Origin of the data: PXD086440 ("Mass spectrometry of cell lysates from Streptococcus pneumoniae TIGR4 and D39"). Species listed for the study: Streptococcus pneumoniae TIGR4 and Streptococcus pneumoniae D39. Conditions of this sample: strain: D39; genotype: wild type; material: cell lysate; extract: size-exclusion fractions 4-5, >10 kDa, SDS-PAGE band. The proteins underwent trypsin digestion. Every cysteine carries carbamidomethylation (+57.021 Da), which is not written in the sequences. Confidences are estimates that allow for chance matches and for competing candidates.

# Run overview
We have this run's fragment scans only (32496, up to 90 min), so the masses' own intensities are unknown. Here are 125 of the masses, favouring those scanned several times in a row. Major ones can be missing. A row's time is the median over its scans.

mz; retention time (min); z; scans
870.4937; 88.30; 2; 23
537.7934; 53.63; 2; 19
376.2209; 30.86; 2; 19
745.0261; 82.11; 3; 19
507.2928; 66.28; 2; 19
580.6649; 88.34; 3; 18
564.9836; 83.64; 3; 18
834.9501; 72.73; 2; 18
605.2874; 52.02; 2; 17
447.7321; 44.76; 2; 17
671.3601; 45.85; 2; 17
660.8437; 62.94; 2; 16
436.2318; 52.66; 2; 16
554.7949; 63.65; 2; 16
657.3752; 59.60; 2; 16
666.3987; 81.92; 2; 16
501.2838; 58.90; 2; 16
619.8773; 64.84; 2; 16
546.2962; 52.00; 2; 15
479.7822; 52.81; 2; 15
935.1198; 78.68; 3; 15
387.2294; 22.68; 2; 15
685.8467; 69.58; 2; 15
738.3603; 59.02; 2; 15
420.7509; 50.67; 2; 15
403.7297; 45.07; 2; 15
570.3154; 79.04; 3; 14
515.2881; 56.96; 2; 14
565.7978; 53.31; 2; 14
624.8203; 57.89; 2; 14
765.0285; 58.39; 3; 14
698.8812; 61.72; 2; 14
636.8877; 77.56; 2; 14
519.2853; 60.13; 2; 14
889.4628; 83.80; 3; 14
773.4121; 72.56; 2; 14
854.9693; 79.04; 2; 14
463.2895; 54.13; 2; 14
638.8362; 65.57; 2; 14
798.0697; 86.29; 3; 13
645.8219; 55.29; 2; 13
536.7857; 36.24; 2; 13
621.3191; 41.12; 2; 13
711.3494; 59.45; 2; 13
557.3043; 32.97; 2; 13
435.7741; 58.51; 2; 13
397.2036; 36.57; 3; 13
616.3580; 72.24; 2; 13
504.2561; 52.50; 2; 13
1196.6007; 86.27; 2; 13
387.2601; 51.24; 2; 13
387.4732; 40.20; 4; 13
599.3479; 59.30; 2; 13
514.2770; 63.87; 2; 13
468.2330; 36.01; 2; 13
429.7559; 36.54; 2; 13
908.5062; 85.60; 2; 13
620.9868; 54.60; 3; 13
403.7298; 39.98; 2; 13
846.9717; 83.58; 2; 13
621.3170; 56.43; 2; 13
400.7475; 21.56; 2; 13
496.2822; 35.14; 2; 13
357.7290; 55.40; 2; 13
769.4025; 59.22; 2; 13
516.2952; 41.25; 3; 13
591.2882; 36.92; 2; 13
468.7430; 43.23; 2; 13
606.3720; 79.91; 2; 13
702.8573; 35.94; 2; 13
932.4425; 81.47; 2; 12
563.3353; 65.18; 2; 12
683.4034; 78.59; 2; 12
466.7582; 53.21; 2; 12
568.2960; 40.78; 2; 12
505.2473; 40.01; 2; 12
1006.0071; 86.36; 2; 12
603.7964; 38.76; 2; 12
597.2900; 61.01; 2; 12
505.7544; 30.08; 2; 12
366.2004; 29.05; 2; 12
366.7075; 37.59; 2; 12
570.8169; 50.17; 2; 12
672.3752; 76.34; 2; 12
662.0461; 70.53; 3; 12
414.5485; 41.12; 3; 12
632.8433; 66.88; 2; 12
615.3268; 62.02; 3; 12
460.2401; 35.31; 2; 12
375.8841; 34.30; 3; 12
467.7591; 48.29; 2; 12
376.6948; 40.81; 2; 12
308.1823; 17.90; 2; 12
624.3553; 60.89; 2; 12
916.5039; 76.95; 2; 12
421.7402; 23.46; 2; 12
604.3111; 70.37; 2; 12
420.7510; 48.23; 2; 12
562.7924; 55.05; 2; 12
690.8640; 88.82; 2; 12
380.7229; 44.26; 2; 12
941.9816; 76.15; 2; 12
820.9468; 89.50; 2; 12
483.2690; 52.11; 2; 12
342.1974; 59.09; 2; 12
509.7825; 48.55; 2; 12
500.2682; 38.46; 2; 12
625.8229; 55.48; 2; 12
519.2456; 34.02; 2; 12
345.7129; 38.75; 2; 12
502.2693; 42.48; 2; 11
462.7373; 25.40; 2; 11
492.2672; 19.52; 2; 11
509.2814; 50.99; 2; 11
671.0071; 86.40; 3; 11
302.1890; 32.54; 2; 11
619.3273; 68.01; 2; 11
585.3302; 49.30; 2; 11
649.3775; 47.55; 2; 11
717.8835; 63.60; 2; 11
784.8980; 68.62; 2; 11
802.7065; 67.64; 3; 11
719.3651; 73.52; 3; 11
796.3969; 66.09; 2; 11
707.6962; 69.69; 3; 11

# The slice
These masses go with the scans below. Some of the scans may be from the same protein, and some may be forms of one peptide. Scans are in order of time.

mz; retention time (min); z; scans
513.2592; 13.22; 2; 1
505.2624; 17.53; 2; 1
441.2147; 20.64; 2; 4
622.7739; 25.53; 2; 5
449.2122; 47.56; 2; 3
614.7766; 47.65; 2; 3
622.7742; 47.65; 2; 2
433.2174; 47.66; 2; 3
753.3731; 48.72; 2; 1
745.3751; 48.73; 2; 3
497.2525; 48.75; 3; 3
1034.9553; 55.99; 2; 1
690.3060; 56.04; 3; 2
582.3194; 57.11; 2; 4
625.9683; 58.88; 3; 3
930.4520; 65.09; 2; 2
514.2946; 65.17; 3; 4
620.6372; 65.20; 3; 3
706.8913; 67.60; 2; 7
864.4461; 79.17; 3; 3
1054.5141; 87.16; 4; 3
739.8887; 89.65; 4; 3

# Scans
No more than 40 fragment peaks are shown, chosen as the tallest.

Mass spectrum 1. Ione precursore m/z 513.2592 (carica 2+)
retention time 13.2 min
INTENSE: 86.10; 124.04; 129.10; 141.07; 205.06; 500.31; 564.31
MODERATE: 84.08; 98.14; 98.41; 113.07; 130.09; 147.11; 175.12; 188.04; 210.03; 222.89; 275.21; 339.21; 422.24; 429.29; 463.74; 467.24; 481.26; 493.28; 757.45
Sequence: GM[Oxidation]GSIAAM[Oxidation]KK
Confidence: 0.99
Also possible: n/a
Fragment annotation:
y_1	147.11
y_2	275.21
y_3	422.24
y_4	493.28
y_5	564.31
y_6^2	339.21
b_2	205.06
y_1-H2O	129.10
y_1-NH3	130.09
b_2-CH4SO	141.07
precursor-CH4SO^2	481.26
K-NH3 immonium	84.08
L/I immonium	86.10

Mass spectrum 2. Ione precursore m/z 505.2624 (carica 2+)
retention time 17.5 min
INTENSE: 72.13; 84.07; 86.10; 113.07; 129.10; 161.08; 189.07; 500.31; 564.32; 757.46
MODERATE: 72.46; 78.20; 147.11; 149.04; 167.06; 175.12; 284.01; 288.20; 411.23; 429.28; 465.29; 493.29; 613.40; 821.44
Compared with scan 1, this peptide measures about 15.99 Da lighter. Shared peaks include that scan's y_1 and y_5. Moved by the same mass: scan 1's b_2 to 189.07.
Sequence: GMGSIAAM[Oxidation]KK
Confidence: 0.90
Also possible: n/a
Fragment annotation:
y_1	147.11
y_5	564.32
y_8	821.44
y_8^2	411.23
b_2	189.07
y_1-H2O	129.10
y_4-CH4SO	429.28
y_6-CH4SO	613.40
y_8-CH4SO	757.46
a_2	161.08
L/I immonium	86.10

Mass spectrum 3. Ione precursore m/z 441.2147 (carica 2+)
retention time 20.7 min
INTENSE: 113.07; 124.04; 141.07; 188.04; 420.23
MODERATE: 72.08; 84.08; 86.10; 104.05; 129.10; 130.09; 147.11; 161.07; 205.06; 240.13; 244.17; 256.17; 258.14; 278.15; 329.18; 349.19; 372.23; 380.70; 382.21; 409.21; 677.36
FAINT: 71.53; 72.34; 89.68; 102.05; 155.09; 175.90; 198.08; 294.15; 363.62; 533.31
Relative to scan 1, the neutral mass is about 144.09 Da lighter. Recurring here: that scan's b_2 and y_1. Moved by the same mass: that scan's y_3 to 278.15 (y_2 here), y_4 to 349.19 (y_3 here), y_5 to 420.23 (y_4 here).
Sequence: GM[Oxidation]GSIAAMK
Confidence: 0.99
Also possible: n/a
Fragment annotation:
y_1	147.11
y_2	278.15
y_3	349.19
y_4	420.23
y_5	533.31
y_7	677.36
b_2	205.06
y_1-H2O	129.10
y_1-NH3	130.09
b_2-CH4SO	141.07
precursor-CH4SO^2	409.21
int(IAA)	256.17
int(GSIA)	329.18
K-NH3 immonium	84.08
L/I immonium	86.10
M immonium	104.05

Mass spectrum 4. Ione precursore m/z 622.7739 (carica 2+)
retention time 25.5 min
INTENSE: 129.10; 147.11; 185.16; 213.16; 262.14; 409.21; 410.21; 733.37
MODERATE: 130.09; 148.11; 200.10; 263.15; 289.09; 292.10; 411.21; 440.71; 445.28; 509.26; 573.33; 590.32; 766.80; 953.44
Sequence: SGM[Oxidation]GYCGAANLK
Confidence: 0.90
Also possible: n/a
Fragment annotation:
y_1	147.11
y_4	445.28
y_6	573.33
y_7	733.37
y_9	953.44
b_3	292.10
y_1-H2O	129.10
y_1-NH3	130.09
int(GAA)	200.10
int(CGA)	289.09
y_1 isotope	148.11

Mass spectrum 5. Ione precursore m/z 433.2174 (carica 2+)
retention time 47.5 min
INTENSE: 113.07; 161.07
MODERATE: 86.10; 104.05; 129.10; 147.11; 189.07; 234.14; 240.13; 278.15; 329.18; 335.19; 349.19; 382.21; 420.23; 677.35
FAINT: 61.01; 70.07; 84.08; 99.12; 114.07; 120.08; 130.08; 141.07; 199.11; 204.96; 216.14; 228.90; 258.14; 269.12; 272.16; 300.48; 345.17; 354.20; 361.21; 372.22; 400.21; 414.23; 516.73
Against scan 3, this peptide measures about 15.99 Da lighter. Shared peaks include that scan's y_1, y_2, y_3, y_4 and y_7. Moved by the same mass: that scan's b_2 to 189.07.
Sequence: GMGSIAAMK
Confidence: 0.99
Also possible: n/a
Fragment annotation:
y_1	147.11
y_2	278.15
y_3	349.19
y_4	420.23
y_7	677.35
b_2	189.07
y_1-H2O	129.10
y_1-NH3	130.08
a_2	161.07
int(GSI-H2O)	240.13
int(GSI)	258.14
int(GSIA)	329.18
K-NH3 immonium	84.08
L/I immonium	86.10
M immonium	104.05

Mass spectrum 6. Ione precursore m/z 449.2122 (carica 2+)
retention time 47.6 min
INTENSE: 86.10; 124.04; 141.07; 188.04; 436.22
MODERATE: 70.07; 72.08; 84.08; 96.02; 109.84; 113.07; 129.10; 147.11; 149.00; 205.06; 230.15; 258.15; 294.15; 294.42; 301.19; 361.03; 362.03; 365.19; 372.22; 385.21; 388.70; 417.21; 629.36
Compared with scan 3, the neutral mass is about 16.00 Da heavier. Recurring here: that scan's b_2 and y_1. Moved by the same mass: scan 3's y_2 to 294.15, y_3 to 365.19, y_4 to 436.22.
Sequence: GM[Oxidation]GSIAAM[Oxidation]K
Confidence: 0.99
Also possible: n/a
Fragment annotation:
y_1	147.11
y_2	294.15
y_3	365.19
y_4	436.22
b_2	205.06
y_1-H2O	129.10
y_2-CH4SO	230.15
y_4-CH4SO	372.22
b_2-CH4SO	141.07
precursor-CH4SO^2	417.21
K-NH3 immonium	84.08
L/I immonium	86.10

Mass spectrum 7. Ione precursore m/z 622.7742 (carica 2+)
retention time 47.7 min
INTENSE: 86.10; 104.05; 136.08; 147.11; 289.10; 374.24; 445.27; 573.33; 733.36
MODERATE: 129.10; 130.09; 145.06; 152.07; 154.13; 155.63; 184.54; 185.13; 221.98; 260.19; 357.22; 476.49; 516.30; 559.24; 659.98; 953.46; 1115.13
Same precursor as scan 4, but 22 min later. Shared peaks include that scan's y_1, y_6 and y_7.
Sequence: SGM[Oxidation]GYCGAANLK
Confidence: 0.99
Also possible: n/a
Fragment annotation:
y_1	147.11
y_2	260.19
y_3	374.24
y_4	445.27
y_6	573.33
y_7	733.36
y_9	953.46
b_2	145.06
y_1-H2O	129.10
y_1-NH3	130.09
y_3-NH3	357.22
int(CGA)	289.10
L/I immonium	86.10
M immonium	104.05
Y immonium	136.08

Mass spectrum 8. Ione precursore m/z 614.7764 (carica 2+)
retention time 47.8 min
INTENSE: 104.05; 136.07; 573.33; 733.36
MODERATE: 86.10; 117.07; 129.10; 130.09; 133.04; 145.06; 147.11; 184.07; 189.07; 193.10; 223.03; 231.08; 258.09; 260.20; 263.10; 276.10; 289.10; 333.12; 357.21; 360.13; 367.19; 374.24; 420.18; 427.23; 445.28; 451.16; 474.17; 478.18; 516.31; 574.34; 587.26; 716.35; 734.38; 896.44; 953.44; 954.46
Compared with scan 4, this peptide measures about 16.00 Da lighter. The peaks in common include scan 4's y_1, y_4, y_6, y_7 and y_9. Shifted by that mass: scan 4's b_3 to 276.10.
Sequence: SGMGYCGAANLK
Confidence: 0.99
Also possible: n/a
Fragment annotation:
y_1	147.11
y_2	260.20
y_3	374.24
y_4	445.28
y_5	516.31
y_6	573.33
y_7	733.36
y_7^2	367.19
y_8	896.44
y_9	953.44
b_2	145.06
b_3	276.10
b_4	333.12
y_1-H2O	129.10
y_1-NH3	130.09
y_3-NH3	357.21
y_7-NH3	716.35
b_3-H2O	258.09
b_5-H2O	478.18
a_2	117.07
int(GM)	189.07
int(CGA)	289.10
int(CGAA)	360.13
L/I immonium	86.10
M immonium	104.05
C(cam) immonium	133.04
Y immonium	136.07

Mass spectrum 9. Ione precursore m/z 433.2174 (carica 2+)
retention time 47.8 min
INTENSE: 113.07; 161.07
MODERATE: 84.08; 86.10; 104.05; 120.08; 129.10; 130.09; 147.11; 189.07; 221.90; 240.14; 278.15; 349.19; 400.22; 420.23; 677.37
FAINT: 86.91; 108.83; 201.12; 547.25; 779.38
Same precursor as scan 5 and at about the same time. The peaks in common include scan 5's b_2, y_1, y_2, y_3, y_4 and y_7.
Sequence: GMGSIAAMK
Confidence: 0.99
Also possible: n/a
Fragment annotation:
y_1	147.11
y_2	278.15
y_3	349.19
y_4	420.23
y_7	677.37
b_2	189.07
y_1-H2O	129.10
y_1-NH3	130.09
a_2	161.07
int(SI)	201.12
K-NH3 immonium	84.08
L/I immonium	86.10
M immonium	104.05

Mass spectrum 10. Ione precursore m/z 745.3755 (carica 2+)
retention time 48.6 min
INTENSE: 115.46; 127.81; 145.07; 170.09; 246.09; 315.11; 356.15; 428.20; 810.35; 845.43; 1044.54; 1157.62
Sequence: NMSIAQQADEVRK
Confidence: 0.90
Also possible: n/a
Fragment annotation:
y_9	1044.54
y_10	1157.62
b_2	246.09
b_3-H2O	315.11
b_4-H2O	428.20

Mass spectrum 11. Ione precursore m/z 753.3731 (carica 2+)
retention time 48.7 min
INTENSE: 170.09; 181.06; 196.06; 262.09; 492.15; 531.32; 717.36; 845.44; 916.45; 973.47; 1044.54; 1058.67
Sequence: NM[Oxidation]SIAQQADEVRK
Confidence: 0.90
Also possible: n/a
Fragment annotation:
y_4	531.32
y_7	845.44
y_9	1044.54
b_2	262.09

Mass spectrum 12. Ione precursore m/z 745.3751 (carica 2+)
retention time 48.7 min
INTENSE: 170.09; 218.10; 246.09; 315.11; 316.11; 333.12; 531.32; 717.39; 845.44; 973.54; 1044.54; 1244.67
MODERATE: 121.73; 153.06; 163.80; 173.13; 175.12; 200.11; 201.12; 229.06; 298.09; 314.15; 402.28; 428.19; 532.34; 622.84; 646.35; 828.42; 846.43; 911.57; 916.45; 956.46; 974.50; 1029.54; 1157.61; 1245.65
The same precursor as scan 10 and at about the same time. Recurring here: that scan's b_2, y_9 and y_10.
Sequence: NMSIAQQADEVRK
Confidence: 0.99
Also possible: n/a
Fragment annotation:
y_3	402.28
y_4	531.32
y_5	646.35
y_6	717.39
y_7	845.44
y_9	1044.54
y_10	1157.61
y_11	1244.67
y_11^2	622.84
b_2	246.09
b_3	333.12
y_7-NH3	828.42
y_8-NH3	956.46
b_2-NH3	229.06
b_3-H2O	315.11
b_4-H2O	428.19
a_2	218.10

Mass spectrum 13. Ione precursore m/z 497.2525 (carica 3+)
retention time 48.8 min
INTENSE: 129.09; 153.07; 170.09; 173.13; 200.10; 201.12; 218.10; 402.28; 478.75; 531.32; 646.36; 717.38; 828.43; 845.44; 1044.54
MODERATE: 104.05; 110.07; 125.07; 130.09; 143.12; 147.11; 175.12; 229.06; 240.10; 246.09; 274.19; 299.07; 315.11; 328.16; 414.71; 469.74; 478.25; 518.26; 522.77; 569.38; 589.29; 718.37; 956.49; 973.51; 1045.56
Same neutral mass as scan 12, in a different charge state and at about the same time. Shared peaks include that scan's b_2, y_3, y_4, y_5, y_6, y_7 and y_9.
Sequence: NMSIAQQADEVRK
Confidence: 0.99
Also possible: n/a
Fragment annotation:
y_1	147.11
y_3	402.28
y_4	531.32
y_5	646.36
y_6	717.38
y_7	845.44
y_8	973.51
y_9	1044.54
y_9^2	522.77
b_2	246.09
y_1-NH3	130.09
y_7-NH3	828.43
y_7-NH3^2	414.71
y_8-NH3	956.49
y_8-H2O^2	478.25
y_8-NH3^2	478.75
b_2-NH3	229.06
b_3-H2O	315.11
a_2	218.10
int(SI-CO)	173.13
int(AQ)	200.10
int(SI)	201.12
int(AQQ)	328.16
M immonium	104.05

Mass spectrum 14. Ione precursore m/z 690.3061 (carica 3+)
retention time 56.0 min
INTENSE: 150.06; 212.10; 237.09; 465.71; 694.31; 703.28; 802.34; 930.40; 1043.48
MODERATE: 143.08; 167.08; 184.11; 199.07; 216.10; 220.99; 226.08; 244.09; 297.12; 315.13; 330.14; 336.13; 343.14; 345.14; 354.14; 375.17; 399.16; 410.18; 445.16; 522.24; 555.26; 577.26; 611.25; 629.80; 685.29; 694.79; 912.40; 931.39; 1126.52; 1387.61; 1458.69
Sequence: ESHPHDVQITNEAPNYSM
Confidence: 0.99
Also possible: n/a
Fragment annotation:
y_1	150.06
y_2	237.09
y_5	611.25
b_3	354.14
b_6	703.28
b_7	802.34
b_8	930.40
b_8^2	465.71
b_9	1043.48
b_9^2	522.24
b_11^2	629.80
b_12	1387.61
b_12^2	694.31
b_13	1458.69
b_2-H2O	199.07
b_3-H2O	336.13
b_6-H2O^2	343.14
b_8-H2O	912.40
b_10-H2O	1126.52
int(PN-CO)	184.11
int(PN)	212.10
int(TN)	216.10
int(NE-H2O)	226.08
int(NE)	244.09
int(NEA-H2O)	297.12
int(NEA)	315.13
int(TNE)	345.14

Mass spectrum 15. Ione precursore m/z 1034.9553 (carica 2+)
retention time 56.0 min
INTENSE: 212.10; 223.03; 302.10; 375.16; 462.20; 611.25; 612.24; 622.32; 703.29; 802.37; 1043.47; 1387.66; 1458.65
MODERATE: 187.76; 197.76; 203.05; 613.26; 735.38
Same neutral mass as scan 14, at another charge and at about the same time. Recurring here: that scan's b_6, b_9 and y_5.
Sequence: ESHPHDVQITNEAPNYSM
Confidence: 0.60
Also possible: n/a
Fragment annotation:
y_5	611.25
b_6	703.29
b_9	1043.47
b_13	1458.65
int(PNY)	375.16

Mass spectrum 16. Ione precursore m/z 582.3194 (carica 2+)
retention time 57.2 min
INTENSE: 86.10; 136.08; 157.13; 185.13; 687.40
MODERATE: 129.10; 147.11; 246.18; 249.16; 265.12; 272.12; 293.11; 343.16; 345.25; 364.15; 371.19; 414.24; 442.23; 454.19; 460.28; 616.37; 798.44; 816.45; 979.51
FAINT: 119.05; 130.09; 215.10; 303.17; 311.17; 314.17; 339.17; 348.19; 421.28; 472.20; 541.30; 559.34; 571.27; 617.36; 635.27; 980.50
Sequence: ALYEAGVDVVK
Confidence: 0.99
Also possible: n/a
Fragment annotation:
y_1	147.11
y_2	246.18
y_3	345.25
y_4	460.28
y_5	559.34
y_6	616.37
y_7	687.40
y_8	816.45
y_9	979.51
b_2	185.13
b_3	348.19
y_1-H2O	129.10
y_1-NH3	130.09
y_8-H2O	798.44
a_2	157.13
int(VD)	215.10
int(YE-CO)	265.12
int(GVD)	272.12
int(YE)	293.11
int(VDV)	314.17
int(YEA)	364.15
int(GVDV)	371.19
L/I immonium	86.10
Y immonium	136.08

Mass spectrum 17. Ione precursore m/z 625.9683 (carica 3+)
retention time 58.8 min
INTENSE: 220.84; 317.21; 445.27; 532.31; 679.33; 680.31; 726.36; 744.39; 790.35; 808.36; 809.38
Sequence: ELHDNAQFIEM[Oxidation]SGAGLK
Confidence: 0.90
Also possible: n/a
Fragment annotation:
y_5	445.27
y_6	532.31
b_6	680.31
b_7	808.36
b_7-H2O	790.35

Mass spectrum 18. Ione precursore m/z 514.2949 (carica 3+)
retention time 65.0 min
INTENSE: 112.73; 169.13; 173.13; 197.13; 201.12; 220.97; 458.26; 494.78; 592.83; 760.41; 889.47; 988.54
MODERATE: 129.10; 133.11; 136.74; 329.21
Sequence: ISGVPVVETLENRK
Confidence: 0.90
Also possible: n/a
Fragment annotation:
y_7	889.47
y_8	988.54
y_8^2	494.78
y_10^2	592.83
b_2	201.12
y_1-H2O	129.10
a_2	173.13
int(VP-CO)	169.13
int(VP)	197.13

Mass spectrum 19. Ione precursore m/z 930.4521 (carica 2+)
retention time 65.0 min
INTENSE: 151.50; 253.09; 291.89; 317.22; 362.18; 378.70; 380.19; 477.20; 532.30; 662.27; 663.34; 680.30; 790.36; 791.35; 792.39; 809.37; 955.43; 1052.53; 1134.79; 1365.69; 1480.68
Sequence: ELHDNAQFIEMSGAGLK
Confidence: 0.99
Also possible: n/a
Fragment annotation:
y_3	317.22
y_6	532.30
y_7	663.34
y_8	792.39
y_10	1052.53
y_13	1365.69
y_14	1480.68
b_3	380.19
b_6	680.30
b_8	955.43
b_3-H2O	362.18
b_4-H2O	477.20
b_7-H2O	790.36
int(HD)	253.09

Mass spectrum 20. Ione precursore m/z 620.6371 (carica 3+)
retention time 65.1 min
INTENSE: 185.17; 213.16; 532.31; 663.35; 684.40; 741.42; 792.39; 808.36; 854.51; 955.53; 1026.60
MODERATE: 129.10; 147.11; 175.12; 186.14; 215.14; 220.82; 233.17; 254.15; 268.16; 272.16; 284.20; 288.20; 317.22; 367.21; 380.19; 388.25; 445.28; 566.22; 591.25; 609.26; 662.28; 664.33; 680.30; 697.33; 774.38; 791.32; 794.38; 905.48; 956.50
Same neutral mass as scan 19, at another charge and at about the same time. Recurring here: that scan's b_3, b_6, y_3, y_6, y_7 and y_8.
Sequence: ELHDNAQFIEMSGAGLK
Confidence: 0.99
Also possible: n/a
Fragment annotation:
y_1	147.11
y_3	317.22
y_4	388.25
y_5	445.28
y_6	532.31
y_7	663.35
y_8	792.39
y_9	905.48
b_3	380.19
b_5	609.26
b_6	680.30
b_7	808.36
y_1-H2O	129.10
y_8-H2O	774.38
b_5-H2O	591.25
b_6-H2O	662.28
b_7-NH3	791.32
a_2	215.14
Another precursor seems to contribute: IVATLGPAVEIR [z=2] - y_1 175.12, b_2 213.16, b_3 284.20, y_2 288.20, y_6 684.40, y_7 741.42, y_8 854.51, y_10 1026.60

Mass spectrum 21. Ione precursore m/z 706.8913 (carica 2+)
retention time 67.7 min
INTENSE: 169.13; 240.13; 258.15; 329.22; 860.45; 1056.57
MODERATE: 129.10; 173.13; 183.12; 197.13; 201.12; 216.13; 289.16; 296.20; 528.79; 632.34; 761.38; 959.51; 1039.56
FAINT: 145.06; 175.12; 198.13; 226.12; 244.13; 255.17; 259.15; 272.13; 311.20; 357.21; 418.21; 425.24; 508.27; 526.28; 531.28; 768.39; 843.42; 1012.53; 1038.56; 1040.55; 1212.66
Compared with scan 18, the neutral mass is about 128.09 Da lighter. Recurring here: scan 18's b_2. Moved by the same mass, divided by the ion's charge: scan 18's y_7 to 761.38 (y_6 here), y_8 to 860.45 (y_7 here), y_10^2 to 528.79 (y_9^2 here).
Sequence: ISGVPVVETLENR
Confidence: 0.99
Also possible: n/a
Fragment annotation:
y_1	175.12
y_2	289.16
y_3	418.21
y_4	531.28
y_5	632.34
y_6	761.38
y_7	860.45
y_8	959.51
y_9	1056.57
y_9^2	528.79
y_11	1212.66
b_2	201.12
b_3	258.15
b_4	357.21
y_2-NH3	272.13
y_7-NH3	843.42
y_9-H2O	1038.56
y_9-NH3	1039.56
b_3-H2O	240.13
a_2	173.13
a_4	329.22
int(SG)	145.06
int(VP-CO)	169.13
int(VP)	197.13
int(SGV-H2O)	226.12
int(SGV)	244.13
int(VPV)	296.20
int(PVVE)	425.24

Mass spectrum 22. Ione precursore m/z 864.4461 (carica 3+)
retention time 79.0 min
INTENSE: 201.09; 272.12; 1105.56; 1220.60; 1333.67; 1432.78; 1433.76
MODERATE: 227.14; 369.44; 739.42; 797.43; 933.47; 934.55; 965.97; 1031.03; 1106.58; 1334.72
Sequence: AEALFEAGADAIVIDTAHGHSAGVLR
Confidence: 0.60
Also possible: n/a
Fragment annotation:
y_7	739.42
y_12	1220.60
y_13	1333.67
y_14	1432.78
b_2	201.09
b_3	272.12

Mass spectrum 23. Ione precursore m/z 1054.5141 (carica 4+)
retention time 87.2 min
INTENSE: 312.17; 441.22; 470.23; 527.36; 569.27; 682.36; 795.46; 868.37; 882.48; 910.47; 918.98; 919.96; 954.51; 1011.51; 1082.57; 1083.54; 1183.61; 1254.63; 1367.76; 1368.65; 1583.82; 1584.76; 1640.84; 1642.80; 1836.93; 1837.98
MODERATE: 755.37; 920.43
Sequence: FISDYNQPISNHM[Oxidation]TSENLVTAPVGTDLATAESILQEHR
Confidence: 0.90
Also possible: n/a
Fragment annotation:
y_2	312.17
y_3	441.22
y_4	569.27
y_5	682.36
y_6	795.46
y_7	882.48
y_8	1011.51
y_9	1082.57
y_10	1183.61
y_11	1254.63
y_14	1583.82
y_15	1640.84
y_17	1836.93
y_17^2	918.98
y_18^2	954.51
b_7	868.37
y_17-NH3^2	910.47
int(PVGTD)	470.23

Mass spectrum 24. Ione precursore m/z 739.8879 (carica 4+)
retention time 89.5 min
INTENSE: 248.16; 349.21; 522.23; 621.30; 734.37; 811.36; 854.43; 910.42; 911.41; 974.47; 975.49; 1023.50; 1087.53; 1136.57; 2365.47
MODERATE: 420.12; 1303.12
Sequence: KGFTFDDVLLIPAESHVLPNDADLTTK
Confidence: 0.90
Also possible: n/a
Fragment annotation:
y_2	248.16
y_3	349.21
y_9	974.47
y_16^2	854.43
b_7	811.36
b_8	910.42
b_9	1023.50
b_10	1136.57
int(PAESH)	522.23
int(PAESHV)	621.30

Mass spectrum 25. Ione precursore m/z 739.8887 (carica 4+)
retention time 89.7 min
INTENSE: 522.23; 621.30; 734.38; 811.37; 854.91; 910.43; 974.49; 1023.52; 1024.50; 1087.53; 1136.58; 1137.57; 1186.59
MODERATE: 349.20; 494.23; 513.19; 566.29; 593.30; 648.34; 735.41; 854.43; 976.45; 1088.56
Same precursor as scan 24 and at about the same time. Shared peaks include that scan's b_7, b_8, b_9, b_10, y_3, y_9 and y_16^2.
Sequence: KGFTFDDVLLIPAESHVLPNDADLTTK
Confidence: 0.90
Also possible: n/a
Fragment annotation:
y_3	349.20
y_6	648.34
y_9	974.49
y_16^2	854.43
b_7	811.37
b_8	910.43
b_9	1023.52
b_10	1136.58
b_20-H2O^2	1088.56
int(PNDAD)	513.19
int(PAESH)	522.23
int(PAESHV)	621.30

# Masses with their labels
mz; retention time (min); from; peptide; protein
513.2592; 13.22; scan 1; GM[Oxidation]GSIAAM[Oxidation]KK; guaB
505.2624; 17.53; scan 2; GMGSIAAM[Oxidation]KK; guaB
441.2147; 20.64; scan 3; GM[Oxidation]GSIAAMK; guaB
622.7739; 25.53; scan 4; SGM[Oxidation]GYCGAANLK; guaB
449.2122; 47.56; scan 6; GM[Oxidation]GSIAAM[Oxidation]K; guaB
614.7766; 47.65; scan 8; SGMGYCGAANLK; guaB
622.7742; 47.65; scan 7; SGM[Oxidation]GYCGAANLK; guaB
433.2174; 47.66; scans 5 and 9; GMGSIAAMK; guaB
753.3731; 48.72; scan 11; NM[Oxidation]SIAQQADEVRK; guaB
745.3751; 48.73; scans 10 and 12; NMSIAQQADEVRK; guaB
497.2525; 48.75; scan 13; NMSIAQQADEVRK; guaB
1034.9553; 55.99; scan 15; ESHPHDVQITNEAPNYSM (uncertain); guaB, if the peptide is right
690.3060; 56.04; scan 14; ESHPHDVQITNEAPNYSM; guaB
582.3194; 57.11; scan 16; ALYEAGVDVVK; guaB
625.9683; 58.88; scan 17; ELHDNAQFIEM[Oxidation]SGAGLK; guaB
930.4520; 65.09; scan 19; ELHDNAQFIEMSGAGLK; guaB
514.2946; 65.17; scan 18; ISGVPVVETLENRK; guaB
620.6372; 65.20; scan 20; ELHDNAQFIEMSGAGLK; guaB
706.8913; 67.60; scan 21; ISGVPVVETLENR; guaB
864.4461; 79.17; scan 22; AEALFEAGADAIVIDTAHGHSAGVLR (uncertain); guaB, if the peptide is right
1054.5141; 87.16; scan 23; FISDYNQPISNHM[Oxidation]TSENLVTAPVGTDLATAESILQEHR; guaB
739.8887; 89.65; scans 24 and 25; KGFTFDDVLLIPAESHVLPNDADLTTK; guaB

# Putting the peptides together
- Scans 1, 2, 3, 4, 5, 6, 7, 8, 9, 10, 11, 12, 13, 14, 16, 17, 18, 19, 20, 21, 23, 24 and 25: 11 peptides of Inosine-5'-monophosphate dehydrogenase (guaB, A0A0H2ZNT2). These scans cover residues 11-37, 77-89, 122-135, 147-184, 291-301, 392-401 and 446-492 of its 492 residues. Scans 15 and 22 may belong here too.